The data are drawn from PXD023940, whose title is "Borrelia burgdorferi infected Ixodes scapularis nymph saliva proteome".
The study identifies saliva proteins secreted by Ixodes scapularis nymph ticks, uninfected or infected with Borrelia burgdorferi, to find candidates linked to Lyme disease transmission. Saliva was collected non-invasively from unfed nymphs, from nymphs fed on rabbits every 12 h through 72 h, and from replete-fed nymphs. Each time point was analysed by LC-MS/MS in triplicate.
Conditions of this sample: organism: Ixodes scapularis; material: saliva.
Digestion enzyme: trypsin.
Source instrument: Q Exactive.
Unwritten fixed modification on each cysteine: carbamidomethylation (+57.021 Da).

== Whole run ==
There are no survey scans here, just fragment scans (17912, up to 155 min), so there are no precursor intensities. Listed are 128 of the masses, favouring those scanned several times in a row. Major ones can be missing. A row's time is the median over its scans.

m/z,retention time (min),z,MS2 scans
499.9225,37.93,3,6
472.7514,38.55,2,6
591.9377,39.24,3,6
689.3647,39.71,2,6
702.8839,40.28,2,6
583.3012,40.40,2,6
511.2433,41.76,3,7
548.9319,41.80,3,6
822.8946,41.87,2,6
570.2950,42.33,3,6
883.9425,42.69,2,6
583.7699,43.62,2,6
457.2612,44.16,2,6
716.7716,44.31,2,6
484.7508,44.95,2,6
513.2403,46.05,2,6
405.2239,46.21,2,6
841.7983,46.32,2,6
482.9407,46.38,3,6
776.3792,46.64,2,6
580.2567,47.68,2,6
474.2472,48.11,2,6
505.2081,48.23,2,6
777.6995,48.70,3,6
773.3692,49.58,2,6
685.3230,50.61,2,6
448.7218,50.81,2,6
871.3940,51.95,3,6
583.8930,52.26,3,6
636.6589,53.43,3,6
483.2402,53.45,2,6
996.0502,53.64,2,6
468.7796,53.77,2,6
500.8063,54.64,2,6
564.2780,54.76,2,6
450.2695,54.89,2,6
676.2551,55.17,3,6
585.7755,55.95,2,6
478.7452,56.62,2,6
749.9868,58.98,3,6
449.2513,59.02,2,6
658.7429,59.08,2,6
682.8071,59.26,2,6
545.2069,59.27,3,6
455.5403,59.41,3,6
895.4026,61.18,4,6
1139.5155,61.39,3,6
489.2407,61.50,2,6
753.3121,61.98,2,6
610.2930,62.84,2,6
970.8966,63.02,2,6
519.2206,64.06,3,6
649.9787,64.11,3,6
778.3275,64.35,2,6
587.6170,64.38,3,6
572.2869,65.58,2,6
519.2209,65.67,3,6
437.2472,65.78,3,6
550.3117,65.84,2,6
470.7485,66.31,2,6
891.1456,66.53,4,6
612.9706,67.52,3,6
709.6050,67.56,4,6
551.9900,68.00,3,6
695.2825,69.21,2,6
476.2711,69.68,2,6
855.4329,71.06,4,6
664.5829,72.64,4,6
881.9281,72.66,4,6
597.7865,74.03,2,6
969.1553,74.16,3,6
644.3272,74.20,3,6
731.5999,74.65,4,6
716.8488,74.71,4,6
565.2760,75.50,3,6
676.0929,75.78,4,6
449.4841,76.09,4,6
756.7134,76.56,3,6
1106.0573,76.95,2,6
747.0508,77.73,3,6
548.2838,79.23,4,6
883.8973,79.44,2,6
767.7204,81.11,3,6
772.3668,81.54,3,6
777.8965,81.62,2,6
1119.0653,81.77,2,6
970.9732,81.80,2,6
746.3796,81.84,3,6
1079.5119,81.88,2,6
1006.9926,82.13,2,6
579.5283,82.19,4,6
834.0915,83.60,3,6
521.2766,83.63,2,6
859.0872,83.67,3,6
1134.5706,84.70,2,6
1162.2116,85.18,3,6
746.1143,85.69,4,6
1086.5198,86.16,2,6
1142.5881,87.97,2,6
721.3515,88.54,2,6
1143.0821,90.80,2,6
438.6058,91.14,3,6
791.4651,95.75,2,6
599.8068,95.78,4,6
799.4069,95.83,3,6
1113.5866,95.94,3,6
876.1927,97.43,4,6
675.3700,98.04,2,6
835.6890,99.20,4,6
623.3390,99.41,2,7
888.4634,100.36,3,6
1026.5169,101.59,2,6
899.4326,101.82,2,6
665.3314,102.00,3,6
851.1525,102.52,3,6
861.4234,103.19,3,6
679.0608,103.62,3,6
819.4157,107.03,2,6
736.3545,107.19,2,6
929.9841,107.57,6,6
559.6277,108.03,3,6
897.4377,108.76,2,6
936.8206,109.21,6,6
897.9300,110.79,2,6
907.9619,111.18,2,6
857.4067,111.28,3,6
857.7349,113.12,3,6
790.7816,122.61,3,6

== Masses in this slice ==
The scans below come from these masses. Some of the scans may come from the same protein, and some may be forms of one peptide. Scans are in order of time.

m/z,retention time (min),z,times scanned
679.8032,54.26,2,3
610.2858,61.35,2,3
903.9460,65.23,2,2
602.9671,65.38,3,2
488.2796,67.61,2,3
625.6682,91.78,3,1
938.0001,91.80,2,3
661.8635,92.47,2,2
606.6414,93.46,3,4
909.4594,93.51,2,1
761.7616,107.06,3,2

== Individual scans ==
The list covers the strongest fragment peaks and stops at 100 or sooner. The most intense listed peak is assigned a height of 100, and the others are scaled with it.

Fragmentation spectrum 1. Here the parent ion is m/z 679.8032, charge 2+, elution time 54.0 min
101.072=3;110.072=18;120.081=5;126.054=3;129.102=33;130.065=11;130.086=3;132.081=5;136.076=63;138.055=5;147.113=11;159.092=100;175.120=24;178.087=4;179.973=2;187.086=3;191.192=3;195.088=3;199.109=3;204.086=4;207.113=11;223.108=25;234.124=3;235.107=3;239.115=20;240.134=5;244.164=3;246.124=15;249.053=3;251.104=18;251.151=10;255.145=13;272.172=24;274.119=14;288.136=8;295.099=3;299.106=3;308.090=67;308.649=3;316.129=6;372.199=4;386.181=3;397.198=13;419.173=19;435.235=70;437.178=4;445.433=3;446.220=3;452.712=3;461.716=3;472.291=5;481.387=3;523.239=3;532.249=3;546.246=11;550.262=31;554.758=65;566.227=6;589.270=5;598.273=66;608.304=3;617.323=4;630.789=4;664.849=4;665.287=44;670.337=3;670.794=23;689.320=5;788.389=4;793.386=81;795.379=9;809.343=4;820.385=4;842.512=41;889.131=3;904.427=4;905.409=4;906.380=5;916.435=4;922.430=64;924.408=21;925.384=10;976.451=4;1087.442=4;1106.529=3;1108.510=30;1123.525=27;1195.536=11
Peak assignments: {"y1 +R": 175.120, "y2 +P": 272.172, "y3 +Y": 435.235, "y4 +D": 550.262, "y5 +D": 665.287, "y6 +K": 793.386, "y6²⁺": 397.198, "y7 +E": 922.430, "y7²⁺": 461.716, "y8 +W": 1108.510, "y8²⁺": 554.758, "y9 +S": 1195.536, "y9²⁺": 598.273, "b2 +YS": 251.104, "b3 +W": 437.178, "b4 +E": 566.227, "b6 +KD": 809.343, "b8 +DY": 1087.442, "y2-NH3": 255.145, "y4-H2O": 532.249, "y7-H2O": 904.427, "y7-NH3": 905.409, "y7-H2O²⁺": 452.712, "y8-NH3²⁺": 546.246, "y9-H2O²⁺": 589.270, "b3-H2O": 419.173, "a2": 223.108, "p-H2O²⁺": 670.794, "int. SW-CO": 246.124, "int. SW": 274.119, "int. WE-CO": 288.136, "int. WE": 316.129, "immonium Y": 136.076, "immonium W": 159.092}
Match: YSWEKDDYPR
Confidence in the match: 0.99
Close rivals: nothing close
Protein: TEP1-F (A0A4D5RH81)

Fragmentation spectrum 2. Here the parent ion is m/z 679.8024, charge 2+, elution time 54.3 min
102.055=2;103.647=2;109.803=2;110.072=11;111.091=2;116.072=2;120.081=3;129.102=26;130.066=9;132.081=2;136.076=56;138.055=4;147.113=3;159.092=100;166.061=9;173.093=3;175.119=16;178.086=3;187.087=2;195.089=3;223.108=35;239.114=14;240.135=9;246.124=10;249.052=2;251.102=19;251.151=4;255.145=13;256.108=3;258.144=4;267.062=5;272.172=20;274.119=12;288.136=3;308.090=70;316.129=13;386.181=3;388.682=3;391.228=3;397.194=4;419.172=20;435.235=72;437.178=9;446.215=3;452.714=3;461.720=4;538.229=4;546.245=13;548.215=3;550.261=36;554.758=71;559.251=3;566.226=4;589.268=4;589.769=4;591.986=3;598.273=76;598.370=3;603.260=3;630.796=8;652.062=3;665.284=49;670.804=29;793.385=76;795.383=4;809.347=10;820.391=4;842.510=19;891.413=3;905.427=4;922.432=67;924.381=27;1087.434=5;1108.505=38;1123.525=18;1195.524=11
Same precursor as scan 1 and at about the same time. Shared peaks include scan 1's y6, y6²⁺, y7, y7²⁺, y8, y8²⁺, y9 and y9²⁺.
Peak assignments: {"y1 +R": 175.119, "y2 +P": 272.172, "y3 +Y": 435.235, "y4 +D": 550.261, "y5 +D": 665.284, "y6 +K": 793.385, "y6²⁺": 397.194, "y7 +E": 922.432, "y7²⁺": 461.720, "y8 +W": 1108.505, "y8²⁺": 554.758, "y9 +S": 1195.524, "y9²⁺": 598.273, "b2 +YS": 251.102, "b3 +W": 437.178, "b4 +E": 566.226, "b6 +KD": 809.347, "b7 +D": 924.381, "b8 +Y": 1087.434, "y2-NH3": 255.145, "y6-NH3²⁺": 388.682, "y7-H2O²⁺": 452.714, "y8-NH3²⁺": 546.245, "y9-H2O²⁺": 589.268, "b3-H2O": 419.172, "b4-H2O": 548.215, "a2": 223.108, "a4": 538.229, "p-H2O²⁺": 670.804, "int. EK-H2O": 240.135, "int. SW-CO": 246.124, "int. SW-H2O": 256.108, "int. EK": 258.144, "int. SW": 274.119, "int. WE-CO": 288.136, "int. WE": 316.129, "int. WEKD": 559.251, "immonium E": 102.055, "immonium Y": 136.076, "immonium W": 159.092, "y9-H2O²⁺ iso1": 589.769}
Match: YSWEKDDYPR
Confidence in the match: 0.99
Close rivals: nothing close
Protein: TEP1-F (A0A4D5RH81)

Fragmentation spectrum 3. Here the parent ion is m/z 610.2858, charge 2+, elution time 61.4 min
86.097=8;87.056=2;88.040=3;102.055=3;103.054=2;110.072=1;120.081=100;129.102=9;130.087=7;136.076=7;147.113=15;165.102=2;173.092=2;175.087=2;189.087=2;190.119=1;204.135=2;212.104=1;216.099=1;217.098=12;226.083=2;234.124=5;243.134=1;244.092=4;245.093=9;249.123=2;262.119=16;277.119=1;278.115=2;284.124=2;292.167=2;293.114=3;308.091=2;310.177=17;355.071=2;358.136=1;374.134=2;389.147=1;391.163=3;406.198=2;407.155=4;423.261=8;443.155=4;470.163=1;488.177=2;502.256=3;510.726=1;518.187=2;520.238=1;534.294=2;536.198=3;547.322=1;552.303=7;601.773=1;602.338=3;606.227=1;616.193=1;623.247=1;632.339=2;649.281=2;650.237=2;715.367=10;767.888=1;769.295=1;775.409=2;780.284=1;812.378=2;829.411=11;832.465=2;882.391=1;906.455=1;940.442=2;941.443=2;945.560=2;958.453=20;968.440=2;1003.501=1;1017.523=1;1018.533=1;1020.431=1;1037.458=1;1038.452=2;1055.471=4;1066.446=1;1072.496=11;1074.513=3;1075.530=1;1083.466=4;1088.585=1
Peak assignments: {"y1 +K": 147.113, "y2 +Y": 310.177, "y3 +I": 423.261, "y4 +E": 552.303, "y5 +Y": 715.367, "y6 +N": 829.411, "y7 +E": 958.453, "y8 +N": 1072.496, "b2 +FN": 262.119, "b3 +E": 391.163, "y1-H2O": 129.102, "y1-NH3": 130.087, "y2-H2O": 292.167, "y4-H2O": 534.294, "y6-NH3": 812.378, "y7-H2O": 940.442, "y8-NH3": 1055.471, "b2-NH3": 245.093, "b3-NH3": 374.134, "b4-NH3": 488.177, "b6-NH3": 780.284, "a2": 234.124, "p-NH3²⁺": 601.773, "int. NE-CO": 216.099, "int. NE-H2O": 226.083, "int. EI": 243.134, "int. NE": 244.092, "int. NY": 278.115, "int. YE": 293.114, "int. NEN": 358.136, "int. ENY-H2O": 389.147, "int. YEI": 406.198, "int. ENY": 407.155, "int. NYEI": 520.238, "int. ENYE": 536.198, "immonium L/I": 86.097, "immonium N": 87.056, "immonium E": 102.055, "immonium F": 120.081, "immonium Y": 136.076, "y7-H2O iso1": 941.443}
Match: FNENYEIYK
Confidence in the match: 0.99
Close rivals: nothing close
Protein: TEP1-F (A0A4D5RH81)

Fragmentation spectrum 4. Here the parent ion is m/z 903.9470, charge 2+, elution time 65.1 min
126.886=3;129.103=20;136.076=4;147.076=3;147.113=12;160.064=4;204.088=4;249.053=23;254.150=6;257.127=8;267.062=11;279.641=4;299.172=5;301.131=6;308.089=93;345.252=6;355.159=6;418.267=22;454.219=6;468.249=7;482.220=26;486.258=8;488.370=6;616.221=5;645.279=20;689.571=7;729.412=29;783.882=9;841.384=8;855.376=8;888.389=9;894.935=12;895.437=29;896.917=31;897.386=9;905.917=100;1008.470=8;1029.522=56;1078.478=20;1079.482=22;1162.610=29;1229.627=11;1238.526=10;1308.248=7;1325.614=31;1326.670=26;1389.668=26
Peak assignments: {"y1 +K": 147.113, "y4 +GTL": 418.267, "y7 +PVD": 729.412, "y11": 1162.610, "b4": 482.220, "b5 +Y": 645.279, "b9": 1078.478, "y1-H2O": 129.103, "p-H2O²⁺": 894.935, "p-NH3²⁺": 895.437, "immonium Y": 136.076, "b9 iso1": 1079.482}
Match: ICAHYTFGQPVDGTLK
Confidence in the match: 0.90
Close rivals: nothing close
Protein: TEP1-F (A0A4D5RH81)

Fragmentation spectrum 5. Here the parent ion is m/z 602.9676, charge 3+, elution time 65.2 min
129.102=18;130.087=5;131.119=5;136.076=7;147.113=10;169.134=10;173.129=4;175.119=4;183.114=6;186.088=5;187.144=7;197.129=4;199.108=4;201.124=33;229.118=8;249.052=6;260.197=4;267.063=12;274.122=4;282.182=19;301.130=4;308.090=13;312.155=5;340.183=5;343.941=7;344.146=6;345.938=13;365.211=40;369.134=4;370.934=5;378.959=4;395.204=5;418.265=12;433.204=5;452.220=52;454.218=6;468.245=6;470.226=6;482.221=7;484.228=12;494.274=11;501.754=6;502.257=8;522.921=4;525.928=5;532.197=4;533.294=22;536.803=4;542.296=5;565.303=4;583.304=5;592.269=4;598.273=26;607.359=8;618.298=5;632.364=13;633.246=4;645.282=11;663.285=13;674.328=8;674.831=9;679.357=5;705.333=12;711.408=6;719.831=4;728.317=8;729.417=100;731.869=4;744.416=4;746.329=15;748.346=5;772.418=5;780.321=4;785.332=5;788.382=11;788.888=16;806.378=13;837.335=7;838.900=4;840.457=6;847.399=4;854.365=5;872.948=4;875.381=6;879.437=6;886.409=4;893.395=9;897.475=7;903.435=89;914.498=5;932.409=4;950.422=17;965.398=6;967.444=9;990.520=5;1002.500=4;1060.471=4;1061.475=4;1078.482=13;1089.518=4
Same neutral mass as scan 4, at another charge and at about the same time. The peaks in common include that scan's b4, b5, b9, y1, y4 and y7.
Peak assignments: {"y1 +K": 147.113, "y2 +L": 260.197, "y4 +GT": 418.265, "y5 +D": 533.294, "y6 +V": 632.364, "y7 +P": 729.417, "y7²⁺": 365.211, "y9 +GQ": 914.498, "y13²⁺": 731.869, "y15²⁺ +CA": 847.399, "b2 +IC": 274.122, "b4 +AH": 482.221, "b5 +Y": 645.282, "b6 +T": 746.329, "b7 +F": 893.395, "b8 +G": 950.422, "b9 +Q": 1078.482, "y1-H2O": 129.102, "y1-NH3": 130.087, "y4-NH3²⁺": 201.124, "y7-H2O": 711.408, "y8-NH3": 840.457, "y9-NH3": 897.475, "y15-NH3²⁺": 838.900, "b6-H2O": 728.317, "b7-H2O": 875.381, "b8-H2O": 932.409, "b9-H2O": 1060.471, "int. PVD": 312.155, "int. CAH": 369.134, "int. PVDGT": 470.226, "int. CAHY": 532.197, "immonium Y": 136.076, "b9-H2O iso1": 1061.475}
Match: ICAHYTFGQPVDGTLK
Confidence in the match: 0.99
Close rivals: nothing close
Protein: TEP1-F (A0A4D5RH81)
Probable co-eluting peptide: LSVPTSEWQR (2+), giving y1 175.119, y4 618.298, y5 705.333, y6 806.378, y7 903.435, y8 1002.500

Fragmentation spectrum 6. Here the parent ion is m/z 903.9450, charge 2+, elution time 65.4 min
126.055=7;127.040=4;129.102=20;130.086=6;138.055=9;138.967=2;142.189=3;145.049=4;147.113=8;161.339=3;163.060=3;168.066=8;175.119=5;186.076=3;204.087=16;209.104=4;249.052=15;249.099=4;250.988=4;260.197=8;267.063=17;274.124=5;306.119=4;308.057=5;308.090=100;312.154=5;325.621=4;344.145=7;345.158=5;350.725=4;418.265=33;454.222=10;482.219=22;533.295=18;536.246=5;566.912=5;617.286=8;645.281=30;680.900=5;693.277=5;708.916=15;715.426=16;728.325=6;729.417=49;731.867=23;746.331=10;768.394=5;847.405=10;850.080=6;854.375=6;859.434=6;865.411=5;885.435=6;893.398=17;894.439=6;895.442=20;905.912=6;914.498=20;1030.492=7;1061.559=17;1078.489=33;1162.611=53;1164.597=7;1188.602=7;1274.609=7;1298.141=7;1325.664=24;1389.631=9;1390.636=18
The same precursor as scan 4 and at about the same time. The peaks in common include scan 4's b4, b5, b9, y1, y4, y7 and y11.
Peak assignments: {"y1 +K": 147.113, "y2 +L": 260.197, "y4 +GT": 418.265, "y5 +D": 533.295, "y7 +PV": 729.417, "y9 +GQ": 914.498, "y10 +F": 1061.559, "y11 +T": 1162.611, "y12 +Y": 1325.664, "y13²⁺ +H": 731.867, "y15²⁺ +CA": 847.405, "b2 +IC": 274.124, "b3 +A": 345.158, "b4 +H": 482.219, "b5 +Y": 645.281, "b6 +T": 746.331, "b7 +F": 893.398, "b9 +GQ": 1078.489, "b11 +PV": 1274.609, "b12 +D": 1389.631, "y1-H2O": 129.102, "y1-NH3": 130.086, "b6-H2O": 728.325, "a4": 454.222, "a5": 617.286, "p-NH3²⁺": 895.442, "int. AH": 209.104, "int. PVD": 312.154}
Match: ICAHYTFGQPVDGTLK
Confidence in the match: 0.99
Close rivals: nothing close
Protein: TEP1-F (A0A4D5RH81)

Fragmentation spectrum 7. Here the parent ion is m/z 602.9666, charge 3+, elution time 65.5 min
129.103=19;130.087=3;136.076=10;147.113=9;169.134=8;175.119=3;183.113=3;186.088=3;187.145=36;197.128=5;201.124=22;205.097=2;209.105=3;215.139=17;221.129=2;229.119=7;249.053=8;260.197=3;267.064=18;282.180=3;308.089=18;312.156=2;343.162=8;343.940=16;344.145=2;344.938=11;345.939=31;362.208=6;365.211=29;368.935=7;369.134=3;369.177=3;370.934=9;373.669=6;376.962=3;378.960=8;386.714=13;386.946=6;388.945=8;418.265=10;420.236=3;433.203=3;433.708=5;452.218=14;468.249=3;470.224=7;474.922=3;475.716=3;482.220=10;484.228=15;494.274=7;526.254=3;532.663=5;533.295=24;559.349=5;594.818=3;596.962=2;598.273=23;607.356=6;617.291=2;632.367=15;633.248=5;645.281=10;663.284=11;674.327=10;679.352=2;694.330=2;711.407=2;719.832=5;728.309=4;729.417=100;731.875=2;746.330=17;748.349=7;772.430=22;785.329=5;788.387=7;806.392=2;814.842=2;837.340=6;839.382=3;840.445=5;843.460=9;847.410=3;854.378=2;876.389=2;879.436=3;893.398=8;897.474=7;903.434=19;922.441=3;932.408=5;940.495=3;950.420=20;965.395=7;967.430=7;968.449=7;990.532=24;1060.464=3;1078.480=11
Same neutral mass as scan 4, in a different charge state and at about the same time. The peaks in common include that scan's b4, b5, b9, y1, y4 and y7.
Peak assignments: {"y1 +K": 147.113, "y2 +L": 260.197, "y4 +GT": 418.265, "y5 +D": 533.295, "y6 +V": 632.367, "y7 +P": 729.417, "y7²⁺": 365.211, "y13²⁺": 731.875, "y15²⁺ +CA": 847.410, "b4": 482.220, "b5 +Y": 645.281, "b6 +T": 746.330, "b6²⁺": 373.669, "b7 +F": 893.398, "b8 +G": 950.420, "b8²⁺": 475.716, "b9 +Q": 1078.480, "y1-H2O": 129.103, "y1-NH3": 130.087, "y4-NH3²⁺": 201.124, "y7-H2O": 711.407, "y8-NH3": 840.445, "y8-H2O²⁺": 420.236, "y9-NH3": 897.474, "b8-H2O": 932.408, "b9-H2O": 1060.464, "a5": 617.291, "p-H2O³⁺": 596.962, "int. PVD": 312.156, "int. CAH": 369.134, "int. PVDG": 369.177, "int. PVDGT": 470.224, "immonium Y": 136.076}
Match: ICAHYTFGQPVDGTLK
Confidence in the match: 0.99
Close rivals: nothing close
Protein: TEP1-F (A0A4D5RH81)

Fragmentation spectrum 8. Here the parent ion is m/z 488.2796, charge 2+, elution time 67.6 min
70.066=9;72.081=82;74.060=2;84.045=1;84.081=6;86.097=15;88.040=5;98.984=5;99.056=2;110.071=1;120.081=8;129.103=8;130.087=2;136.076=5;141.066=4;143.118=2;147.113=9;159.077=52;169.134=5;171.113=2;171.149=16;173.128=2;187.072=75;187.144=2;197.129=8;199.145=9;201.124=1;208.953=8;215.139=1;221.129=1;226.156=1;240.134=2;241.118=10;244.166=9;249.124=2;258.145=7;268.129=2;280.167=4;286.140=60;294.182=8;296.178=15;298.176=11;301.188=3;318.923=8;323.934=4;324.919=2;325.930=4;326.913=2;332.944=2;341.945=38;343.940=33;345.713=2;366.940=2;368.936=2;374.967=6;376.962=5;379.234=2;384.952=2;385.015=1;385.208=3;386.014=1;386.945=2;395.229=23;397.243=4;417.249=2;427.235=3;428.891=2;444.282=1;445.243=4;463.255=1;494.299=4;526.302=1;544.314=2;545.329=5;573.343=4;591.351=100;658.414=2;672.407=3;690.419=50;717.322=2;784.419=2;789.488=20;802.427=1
Peak assignments: {"y1 +K": 147.113, "y2 +F": 294.182, "y3 +T": 395.229, "y4 +V": 494.299, "y5 +P": 591.351, "y5²⁺": 296.178, "y6 +V": 690.419, "y6²⁺": 345.713, "y7 +V": 789.488, "b2 +DA": 187.072, "b3 +V": 286.140, "b4 +V": 385.208, "y1-H2O": 129.103, "y1-NH3": 130.087, "y5-H2O": 573.343, "y6-H2O": 672.407, "b3-H2O": 268.129, "a1": 88.040, "a2": 159.077, "a3": 258.145, "int. AV-CO": 143.118, "int. VP-CO": 169.134, "int. AV": 171.113, "int. VV-CO": 171.149, "int. VT-CO": 173.128, "int. VP": 197.129, "int. VV": 199.145, "int. VT": 201.124, "int. TF-CO": 221.129, "int. TF": 249.124, "int. PVT-H2O": 280.167, "int. PVT": 298.176, "int. VPVT": 397.243, "int. PVTF": 445.243, "immonium P": 70.066, "immonium V": 72.081, "immonium T": 74.060, "immonium K-NH3": 84.081, "immonium F": 120.081}
Match: DAVVPVTFK
Confidence in the match: 0.99
Close rivals: nothing close
Protein: TEP1-F (A0A4D5RH81)

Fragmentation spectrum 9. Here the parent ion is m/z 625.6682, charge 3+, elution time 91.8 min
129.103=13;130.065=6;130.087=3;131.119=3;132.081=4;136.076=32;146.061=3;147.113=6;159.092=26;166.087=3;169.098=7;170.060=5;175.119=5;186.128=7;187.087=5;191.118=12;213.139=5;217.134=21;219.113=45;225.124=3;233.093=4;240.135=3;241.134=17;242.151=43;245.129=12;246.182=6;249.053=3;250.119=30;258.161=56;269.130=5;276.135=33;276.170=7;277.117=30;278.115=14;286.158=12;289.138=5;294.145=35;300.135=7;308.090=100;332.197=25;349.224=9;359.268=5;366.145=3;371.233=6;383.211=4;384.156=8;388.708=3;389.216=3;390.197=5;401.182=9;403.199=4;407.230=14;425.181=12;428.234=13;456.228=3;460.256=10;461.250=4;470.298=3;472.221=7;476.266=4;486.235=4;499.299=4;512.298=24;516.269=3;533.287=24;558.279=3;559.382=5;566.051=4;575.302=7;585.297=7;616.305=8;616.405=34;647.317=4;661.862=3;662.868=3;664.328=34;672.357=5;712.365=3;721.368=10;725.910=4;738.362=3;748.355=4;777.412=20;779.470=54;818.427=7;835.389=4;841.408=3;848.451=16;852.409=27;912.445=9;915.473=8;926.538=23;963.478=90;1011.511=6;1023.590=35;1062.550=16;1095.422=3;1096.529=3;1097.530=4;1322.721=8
Peak assignments: {"y1 +K": 147.113, "y2 +V": 246.182, "y3 +L": 359.268, "y5 +SL": 559.382, "y6 +G": 616.405, "y7 +Y": 779.470, "y8 +F": 926.538, "y9 +P": 1023.590, "y9²⁺": 512.298, "y12 +PAM": 1322.721, "y12²⁺": 661.862, "y13²⁺ +K": 725.910, "b2 +NY": 278.115, "b3 +F": 425.181, "b6 +KPA": 721.368, "b7 +M": 852.409, "b9 +PF": 1096.529, "y1-H2O": 129.103, "y1-NH3": 130.087, "b7-NH3": 835.389, "a2": 250.119, "int. GSLL": 371.233, "int. KPAM": 428.234, "immonium Y": 136.076, "b9 iso1": 1097.530}
Match: NYFKPAMPFYGSLLVK
Confidence in the match: 0.99
Close rivals: nothing close
Protein: TEP1-F (A0A4D5RH81)

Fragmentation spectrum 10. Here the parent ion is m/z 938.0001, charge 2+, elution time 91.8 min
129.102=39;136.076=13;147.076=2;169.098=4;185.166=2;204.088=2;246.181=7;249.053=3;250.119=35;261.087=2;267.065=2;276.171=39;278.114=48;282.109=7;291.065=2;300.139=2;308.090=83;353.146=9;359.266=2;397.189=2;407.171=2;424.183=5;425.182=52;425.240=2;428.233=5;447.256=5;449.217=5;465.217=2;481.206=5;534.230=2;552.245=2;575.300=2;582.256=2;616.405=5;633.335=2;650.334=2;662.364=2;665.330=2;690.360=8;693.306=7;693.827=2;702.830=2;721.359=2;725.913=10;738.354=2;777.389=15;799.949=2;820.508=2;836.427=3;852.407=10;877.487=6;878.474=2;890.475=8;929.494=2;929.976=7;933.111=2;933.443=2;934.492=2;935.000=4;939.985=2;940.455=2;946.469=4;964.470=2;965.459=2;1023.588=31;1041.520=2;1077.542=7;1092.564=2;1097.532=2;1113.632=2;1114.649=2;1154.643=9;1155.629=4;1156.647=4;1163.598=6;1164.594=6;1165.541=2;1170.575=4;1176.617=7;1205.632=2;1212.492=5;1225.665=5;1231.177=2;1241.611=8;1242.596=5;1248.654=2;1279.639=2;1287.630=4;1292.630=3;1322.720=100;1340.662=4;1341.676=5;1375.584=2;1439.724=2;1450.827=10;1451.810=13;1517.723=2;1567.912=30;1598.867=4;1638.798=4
Same neutral mass as scan 9, in a different charge state and at about the same time. The peaks in common include that scan's b6, b7, y2, y3, y6, y9, y12 and y13²⁺.
Peak assignments: {"y2 +VK": 246.181, "y3 +L": 359.266, "y6 +GSL": 616.405, "y9 +PFY": 1023.588, "y10 +M": 1154.643, "y11 +A": 1225.665, "y12 +P": 1322.720, "y13 +K": 1450.827, "y13²⁺": 725.913, "b2 +NY": 278.114, "b3 +F": 425.182, "b5 +KP": 650.334, "b6 +A": 721.359, "b7 +M": 852.407, "y1-H2O": 129.102, "b2-NH3": 261.087, "b3-H2O": 407.171, "a2": 250.119, "a3": 397.189, "p-NH3²⁺": 929.494, "int. PA": 169.098, "int. FK": 276.171, "int. PAM": 300.139, "int. KPAM": 428.233, "int. PFYG": 465.217, "int. PFYGS": 552.245, "int. PFYGSL": 665.330, "immonium Y": 136.076}
Match: NYFKPAMPFYGSLLVK
Confidence in the match: 0.99
Close rivals: nothing close
Protein: TEP1-F (A0A4D5RH81)

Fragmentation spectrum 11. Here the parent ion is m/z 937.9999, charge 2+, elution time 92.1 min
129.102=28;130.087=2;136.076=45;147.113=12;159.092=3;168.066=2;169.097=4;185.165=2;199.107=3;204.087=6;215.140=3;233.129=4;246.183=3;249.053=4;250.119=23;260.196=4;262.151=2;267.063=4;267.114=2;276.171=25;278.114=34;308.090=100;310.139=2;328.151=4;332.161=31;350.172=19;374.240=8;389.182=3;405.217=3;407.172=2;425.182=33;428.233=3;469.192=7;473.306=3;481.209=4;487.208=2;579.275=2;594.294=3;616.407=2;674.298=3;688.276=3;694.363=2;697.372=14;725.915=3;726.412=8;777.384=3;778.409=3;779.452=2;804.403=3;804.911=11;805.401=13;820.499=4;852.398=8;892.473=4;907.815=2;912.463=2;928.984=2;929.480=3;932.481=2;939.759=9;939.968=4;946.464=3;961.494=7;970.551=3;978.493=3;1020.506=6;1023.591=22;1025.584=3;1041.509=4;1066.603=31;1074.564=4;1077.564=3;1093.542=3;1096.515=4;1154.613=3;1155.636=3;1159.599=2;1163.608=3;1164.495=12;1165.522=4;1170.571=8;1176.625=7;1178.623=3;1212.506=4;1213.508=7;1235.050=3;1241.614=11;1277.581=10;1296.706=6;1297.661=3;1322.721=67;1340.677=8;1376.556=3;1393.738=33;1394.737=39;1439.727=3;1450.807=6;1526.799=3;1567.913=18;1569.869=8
The same precursor as scan 10 and at about the same time. The peaks in common include that scan's b3, b7, y2, y6, y9, y12, y13 and y13²⁺.
Peak assignments: {"y1 +K": 147.113, "y2 +V": 246.183, "y6": 616.407, "y7 +Y": 779.452, "y9 +PF": 1023.591, "y10 +M": 1154.613, "y12 +PA": 1322.721, "y13 +K": 1450.807, "y13²⁺": 725.915, "b2 +NY": 278.114, "b3 +F": 425.182, "b7": 852.398, "b9 +PF": 1096.515, "y1-H2O": 129.102, "y1-NH3": 130.087, "b3-H2O": 407.172, "a2": 250.119, "p-H2O²⁺": 928.984, "p-NH3²⁺": 929.480, "int. KPAM": 428.233, "immonium Y": 136.076}
Match: NYFKPAMPFYGSLLVK
Confidence in the match: 0.99
Close rivals: nothing close
Protein: TEP1-F (A0A4D5RH81)
Probable co-eluting peptide: VSYMPTEPGYYIVNLK (2+), giving y2 260.196, b3 350.172, y3 374.240, y4 473.306, b4 481.209, y12 1393.738

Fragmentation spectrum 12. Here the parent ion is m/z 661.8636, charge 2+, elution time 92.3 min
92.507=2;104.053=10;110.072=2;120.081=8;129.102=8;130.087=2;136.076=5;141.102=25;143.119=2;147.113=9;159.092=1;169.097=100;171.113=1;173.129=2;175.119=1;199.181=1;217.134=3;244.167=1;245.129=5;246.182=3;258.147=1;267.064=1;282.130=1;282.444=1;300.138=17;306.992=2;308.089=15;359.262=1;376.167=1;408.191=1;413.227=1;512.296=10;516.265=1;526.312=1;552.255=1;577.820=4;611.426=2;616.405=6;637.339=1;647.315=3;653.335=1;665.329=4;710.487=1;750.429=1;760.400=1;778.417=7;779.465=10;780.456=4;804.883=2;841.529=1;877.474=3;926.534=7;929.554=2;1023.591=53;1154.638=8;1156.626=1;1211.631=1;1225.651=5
Compared with scan 9, this peptide measures about 552.27 Da lighter. Shared peaks include scan 9's y1, y2, y3, y6, y7, y8, y9 and y9²⁺. Moved by the same mass: that scan's b6 to 169.097 (b2 here), b7 to 300.138 (b3 here).
Peak assignments: {"y1 +K": 147.113, "y2 +V": 246.182, "y3 +L": 359.262, "y6 +GSL": 616.405, "y7 +Y": 779.465, "y8 +F": 926.534, "y9 +P": 1023.591, "y9²⁺": 512.296, "y10 +M": 1154.638, "y10²⁺": 577.820, "y11 +A": 1225.651, "b2 +PA": 169.097, "b3 +M": 300.138, "y1-H2O": 129.102, "y1-NH3": 130.087, "b3-H2O": 282.130, "a2": 141.102, "int. PF-CO": 217.134, "int. PF": 245.129, "int. GSL": 258.147, "int. MPF": 376.167, "int. PFY": 408.191, "int. PFYGSL": 665.329, "immonium M": 104.053, "immonium F": 120.081, "immonium Y": 136.076}
Match: PAMPFYGSLLVK
Confidence in the match: 0.99
Close rivals: nothing close
Protein: TEP1-F (A0A4D5RH81)

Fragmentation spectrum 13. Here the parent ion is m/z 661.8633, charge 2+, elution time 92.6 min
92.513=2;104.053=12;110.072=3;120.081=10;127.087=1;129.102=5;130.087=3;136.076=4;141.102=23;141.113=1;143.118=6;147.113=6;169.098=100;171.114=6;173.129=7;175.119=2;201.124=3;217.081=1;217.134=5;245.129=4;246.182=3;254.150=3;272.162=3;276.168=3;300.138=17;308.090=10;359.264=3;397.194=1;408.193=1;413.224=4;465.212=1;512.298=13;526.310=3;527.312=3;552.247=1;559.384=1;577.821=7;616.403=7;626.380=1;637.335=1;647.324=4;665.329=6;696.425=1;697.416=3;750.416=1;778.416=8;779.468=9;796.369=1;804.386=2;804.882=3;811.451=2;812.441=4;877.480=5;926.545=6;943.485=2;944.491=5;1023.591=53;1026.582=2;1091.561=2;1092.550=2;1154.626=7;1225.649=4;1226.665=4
The same precursor as scan 12 and at about the same time. Shared peaks include scan 12's y6, y7, y8, y9, y9²⁺, y10, y10²⁺ and y11.
Peak assignments: {"y1 +K": 147.113, "y2 +V": 246.182, "y3 +L": 359.264, "y5 +SL": 559.384, "y6 +G": 616.403, "y7 +Y": 779.468, "y8 +F": 926.545, "y9 +P": 1023.591, "y9²⁺": 512.298, "y10 +M": 1154.626, "y10²⁺": 577.821, "y11 +A": 1225.649, "b2 +PA": 169.098, "b3 +M": 300.138, "b4 +P": 397.194, "y1-H2O": 129.102, "y1-NH3": 130.087, "a2": 141.102, "int. SL-CO": 173.129, "int. SL": 201.124, "int. PF-CO": 217.134, "int. PF": 245.129, "int. PFY": 408.193, "int. PFYG": 465.212, "int. PFYGS": 552.247, "int. PFYGSL": 665.329, "immonium M": 104.053, "immonium F": 120.081, "immonium Y": 136.076}
Match: PAMPFYGSLLVK
Confidence in the match: 0.99
Close rivals: nothing close
Protein: TEP1-F (A0A4D5RH81)

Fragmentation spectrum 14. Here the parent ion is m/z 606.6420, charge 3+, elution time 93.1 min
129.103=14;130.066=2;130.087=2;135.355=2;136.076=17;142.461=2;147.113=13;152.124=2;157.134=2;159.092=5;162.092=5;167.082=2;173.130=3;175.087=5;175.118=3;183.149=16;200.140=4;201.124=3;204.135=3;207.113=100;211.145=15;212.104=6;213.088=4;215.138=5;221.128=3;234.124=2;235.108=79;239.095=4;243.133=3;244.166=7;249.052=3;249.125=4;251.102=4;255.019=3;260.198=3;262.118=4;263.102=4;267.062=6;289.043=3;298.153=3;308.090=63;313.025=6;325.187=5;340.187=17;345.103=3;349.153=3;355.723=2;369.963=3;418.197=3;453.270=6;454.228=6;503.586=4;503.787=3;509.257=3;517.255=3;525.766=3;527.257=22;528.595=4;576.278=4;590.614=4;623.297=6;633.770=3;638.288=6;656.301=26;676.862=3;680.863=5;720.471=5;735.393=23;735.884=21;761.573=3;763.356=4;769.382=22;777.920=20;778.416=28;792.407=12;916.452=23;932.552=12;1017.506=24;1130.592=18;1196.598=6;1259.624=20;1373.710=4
Peak assignments: {"y1 +K": 147.113, "y2 +G": 204.135, "y5 +GEH": 527.257, "y6 +E": 656.301, "y7 +L": 769.382, "y8 +F": 916.452, "y9 +T": 1017.506, "y9²⁺": 509.257, "y10 +L": 1130.592, "y11 +E": 1259.624, "y13²⁺ +PL": 735.393, "y14²⁺ +N": 792.407, "b2 +SF": 235.108, "b3 +N": 349.153, "y1-H2O": 129.103, "y1-NH3": 130.087, "y6-H2O": 638.288, "a2": 207.113, "int. PL-CO": 183.149, "int. PL": 211.145, "int. NP": 212.104, "int. LT": 215.138, "int. TF-CO": 221.128, "int. FN-CO": 234.124, "int. LE": 243.133, "int. TF": 249.125, "int. FN": 262.118, "int. NPL": 325.187, "int. PLE": 340.187, "int. PLEL": 453.270, "int. NPLE": 454.228}
Match: SFNPLELTFLEGEHGK
Confidence in the match: 0.99
Close rivals: nothing close
Protein: TEP1-F (A0A4D5RH81)

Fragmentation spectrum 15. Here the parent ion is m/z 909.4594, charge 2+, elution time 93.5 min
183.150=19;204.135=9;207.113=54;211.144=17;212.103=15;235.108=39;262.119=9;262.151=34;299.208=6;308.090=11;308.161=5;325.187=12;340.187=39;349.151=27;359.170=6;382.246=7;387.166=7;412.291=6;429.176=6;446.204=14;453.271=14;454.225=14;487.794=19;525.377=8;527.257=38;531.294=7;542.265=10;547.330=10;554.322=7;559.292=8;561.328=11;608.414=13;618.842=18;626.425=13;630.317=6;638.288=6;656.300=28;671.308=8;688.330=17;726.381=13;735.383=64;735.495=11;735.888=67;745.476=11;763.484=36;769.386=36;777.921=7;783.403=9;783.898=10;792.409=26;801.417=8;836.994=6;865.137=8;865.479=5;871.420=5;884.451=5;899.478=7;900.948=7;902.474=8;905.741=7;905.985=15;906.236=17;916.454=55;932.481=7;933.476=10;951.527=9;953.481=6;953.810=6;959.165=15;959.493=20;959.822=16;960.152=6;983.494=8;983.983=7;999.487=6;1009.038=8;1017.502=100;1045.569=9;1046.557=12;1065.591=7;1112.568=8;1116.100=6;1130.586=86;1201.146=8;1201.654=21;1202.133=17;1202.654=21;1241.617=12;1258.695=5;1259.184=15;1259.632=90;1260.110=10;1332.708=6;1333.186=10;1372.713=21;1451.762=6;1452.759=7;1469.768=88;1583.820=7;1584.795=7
Same neutral mass as scan 14, in a different charge state and at about the same time. Recurring here: that scan's y6, y7, y8, y9, y10, y11, y13²⁺ and y14²⁺.
Peak assignments: {"y2 +GK": 204.135, "y5 +GEH": 527.257, "y6 +E": 656.300, "y7 +L": 769.386, "y8 +F": 916.454, "y9 +T": 1017.502, "y10 +L": 1130.586, "y11 +E": 1259.632, "y11²⁺": 630.317, "y12 +L": 1372.713, "y13 +P": 1469.768, "y13²⁺": 735.383, "y14 +N": 1583.820, "y14²⁺": 792.409, "b2 +SF": 235.108, "b3 +N": 349.151, "b4 +P": 446.204, "b5 +L": 559.292, "b6 +E": 688.330, "b7 +L": 801.417, "y6-H2O": 638.288, "y9-H2O": 999.487, "y10-H2O": 1112.568, "y11-H2O": 1241.617, "y13-H2O": 1451.762, "y13-H2O²⁺": 726.381, "y14-NH3²⁺": 783.898, "b4-NH3": 429.176, "b5-NH3": 542.265, "b6-NH3": 671.308, "b7-H2O": 783.403, "b8-H2O": 884.451, "a2": 207.113, "a5": 531.294, "p-NH3²⁺": 900.948, "int. PL-CO": 183.150, "int. PL": 211.144, "int. NP": 212.103, "int. FN": 262.119, "int. NPL": 325.187, "int. PLE": 340.187, "int. FNP": 359.170, "int. PLEL": 453.271, "int. PLELT": 554.322, "y13²⁺ iso1": 735.888, "y13-H2O iso1": 1452.759}
Match: SFNPLELTFLEGEHGK
Confidence in the match: 0.99
Close rivals: nothing close
Protein: TEP1-F (A0A4D5RH81)

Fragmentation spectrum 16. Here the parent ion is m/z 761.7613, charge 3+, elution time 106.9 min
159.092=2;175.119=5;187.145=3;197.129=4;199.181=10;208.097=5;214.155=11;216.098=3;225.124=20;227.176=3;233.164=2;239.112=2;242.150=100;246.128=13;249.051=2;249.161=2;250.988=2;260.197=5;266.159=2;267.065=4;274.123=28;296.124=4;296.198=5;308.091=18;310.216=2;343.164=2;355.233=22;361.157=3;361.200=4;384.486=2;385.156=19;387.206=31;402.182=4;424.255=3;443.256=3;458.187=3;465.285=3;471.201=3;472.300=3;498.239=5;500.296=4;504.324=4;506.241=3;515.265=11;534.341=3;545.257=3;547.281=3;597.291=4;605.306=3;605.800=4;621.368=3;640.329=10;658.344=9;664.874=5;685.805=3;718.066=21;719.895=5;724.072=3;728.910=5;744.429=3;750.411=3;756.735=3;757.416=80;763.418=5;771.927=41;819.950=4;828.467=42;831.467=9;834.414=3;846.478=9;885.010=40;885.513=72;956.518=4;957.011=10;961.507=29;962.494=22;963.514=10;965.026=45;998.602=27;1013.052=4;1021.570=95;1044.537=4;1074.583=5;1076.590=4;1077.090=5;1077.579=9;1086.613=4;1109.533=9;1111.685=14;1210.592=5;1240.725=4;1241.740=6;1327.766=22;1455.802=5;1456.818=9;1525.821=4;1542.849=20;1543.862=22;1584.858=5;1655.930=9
Peak assignments: {"y1 +R": 175.119, "y2 +W": 361.200, "y3 +W": 547.281, "y5 +PL": 757.416, "y6 +K": 885.513, "y6²⁺": 443.256, "y7 +I": 998.602, "y8 +I": 1111.685, "y9 +E": 1240.725, "y10 +S": 1327.766, "y11 +Q": 1455.802, "y12 +S": 1542.849, "y12²⁺": 771.927, "y13 +L": 1655.930, "y14²⁺ +L": 885.010, "y15²⁺ +C": 965.026, "y16²⁺ +L": 1021.570, "y17³⁺ +Q": 724.072, "b2 +IQ": 242.150, "b3 +L": 355.233, "b4 +C": 515.265, "b7 +LLS": 828.467, "b8 +Q": 956.518, "y11-NH3²⁺": 719.895, "y12-NH3": 1525.821, "y12-NH3²⁺": 763.418, "y13-NH3²⁺": 819.950, "y16-NH3²⁺": 1013.052, "y17-H2O²⁺": 1076.590, "y17-NH3²⁺": 1077.090, "b2-NH3": 225.124, "b4-NH3": 498.239, "a2": 214.155, "int. LL-CO": 199.181, "int. SQ": 216.098, "int. LL": 227.176, "int. LC-CO": 246.128, "int. LC": 274.123, "int. LCL": 387.206, "int. QLC": 402.182, "immonium W": 159.092, "y9 iso1": 1241.740, "y12 iso1": 1543.862}
Match: IQLCLLSQSEIIKPLWWR
Confidence in the match: 0.99
Close rivals: nothing close
Protein: TEP1-F (A0A4D5RH81)

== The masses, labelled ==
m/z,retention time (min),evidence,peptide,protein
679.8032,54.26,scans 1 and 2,YSWEKDDYPR,TEP1-F (A0A4D5RH81)
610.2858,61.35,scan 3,FNENYEIYK,TEP1-F (A0A4D5RH81)
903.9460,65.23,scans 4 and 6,ICAHYTFGQPVDGTLK,TEP1-F (A0A4D5RH81)
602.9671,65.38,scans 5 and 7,ICAHYTFGQPVDGTLK,TEP1-F (A0A4D5RH81)
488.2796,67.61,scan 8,DAVVPVTFK,TEP1-F (A0A4D5RH81)
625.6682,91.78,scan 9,NYFKPAMPFYGSLLVK,TEP1-F (A0A4D5RH81)
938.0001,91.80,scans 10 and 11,NYFKPAMPFYGSLLVK,TEP1-F (A0A4D5RH81)
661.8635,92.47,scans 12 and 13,PAMPFYGSLLVK,TEP1-F (A0A4D5RH81)
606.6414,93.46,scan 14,SFNPLELTFLEGEHGK,TEP1-F (A0A4D5RH81)
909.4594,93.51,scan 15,SFNPLELTFLEGEHGK,TEP1-F (A0A4D5RH81)
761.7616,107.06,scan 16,IQLCLLSQSEIIKPLWWR,TEP1-F (A0A4D5RH81)

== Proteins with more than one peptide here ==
- Scans 1, 2, 3, 4, 5, 6, 7, 8, 9, 10, 11, 12, 13, 14, 15 and 16: 8 peptides of TEP1-F (A0A4D5RH81). These scans cover residues 240-255, 263-272, 294-302, 328-359, 371-388 and 505-513 of its 1486 residues.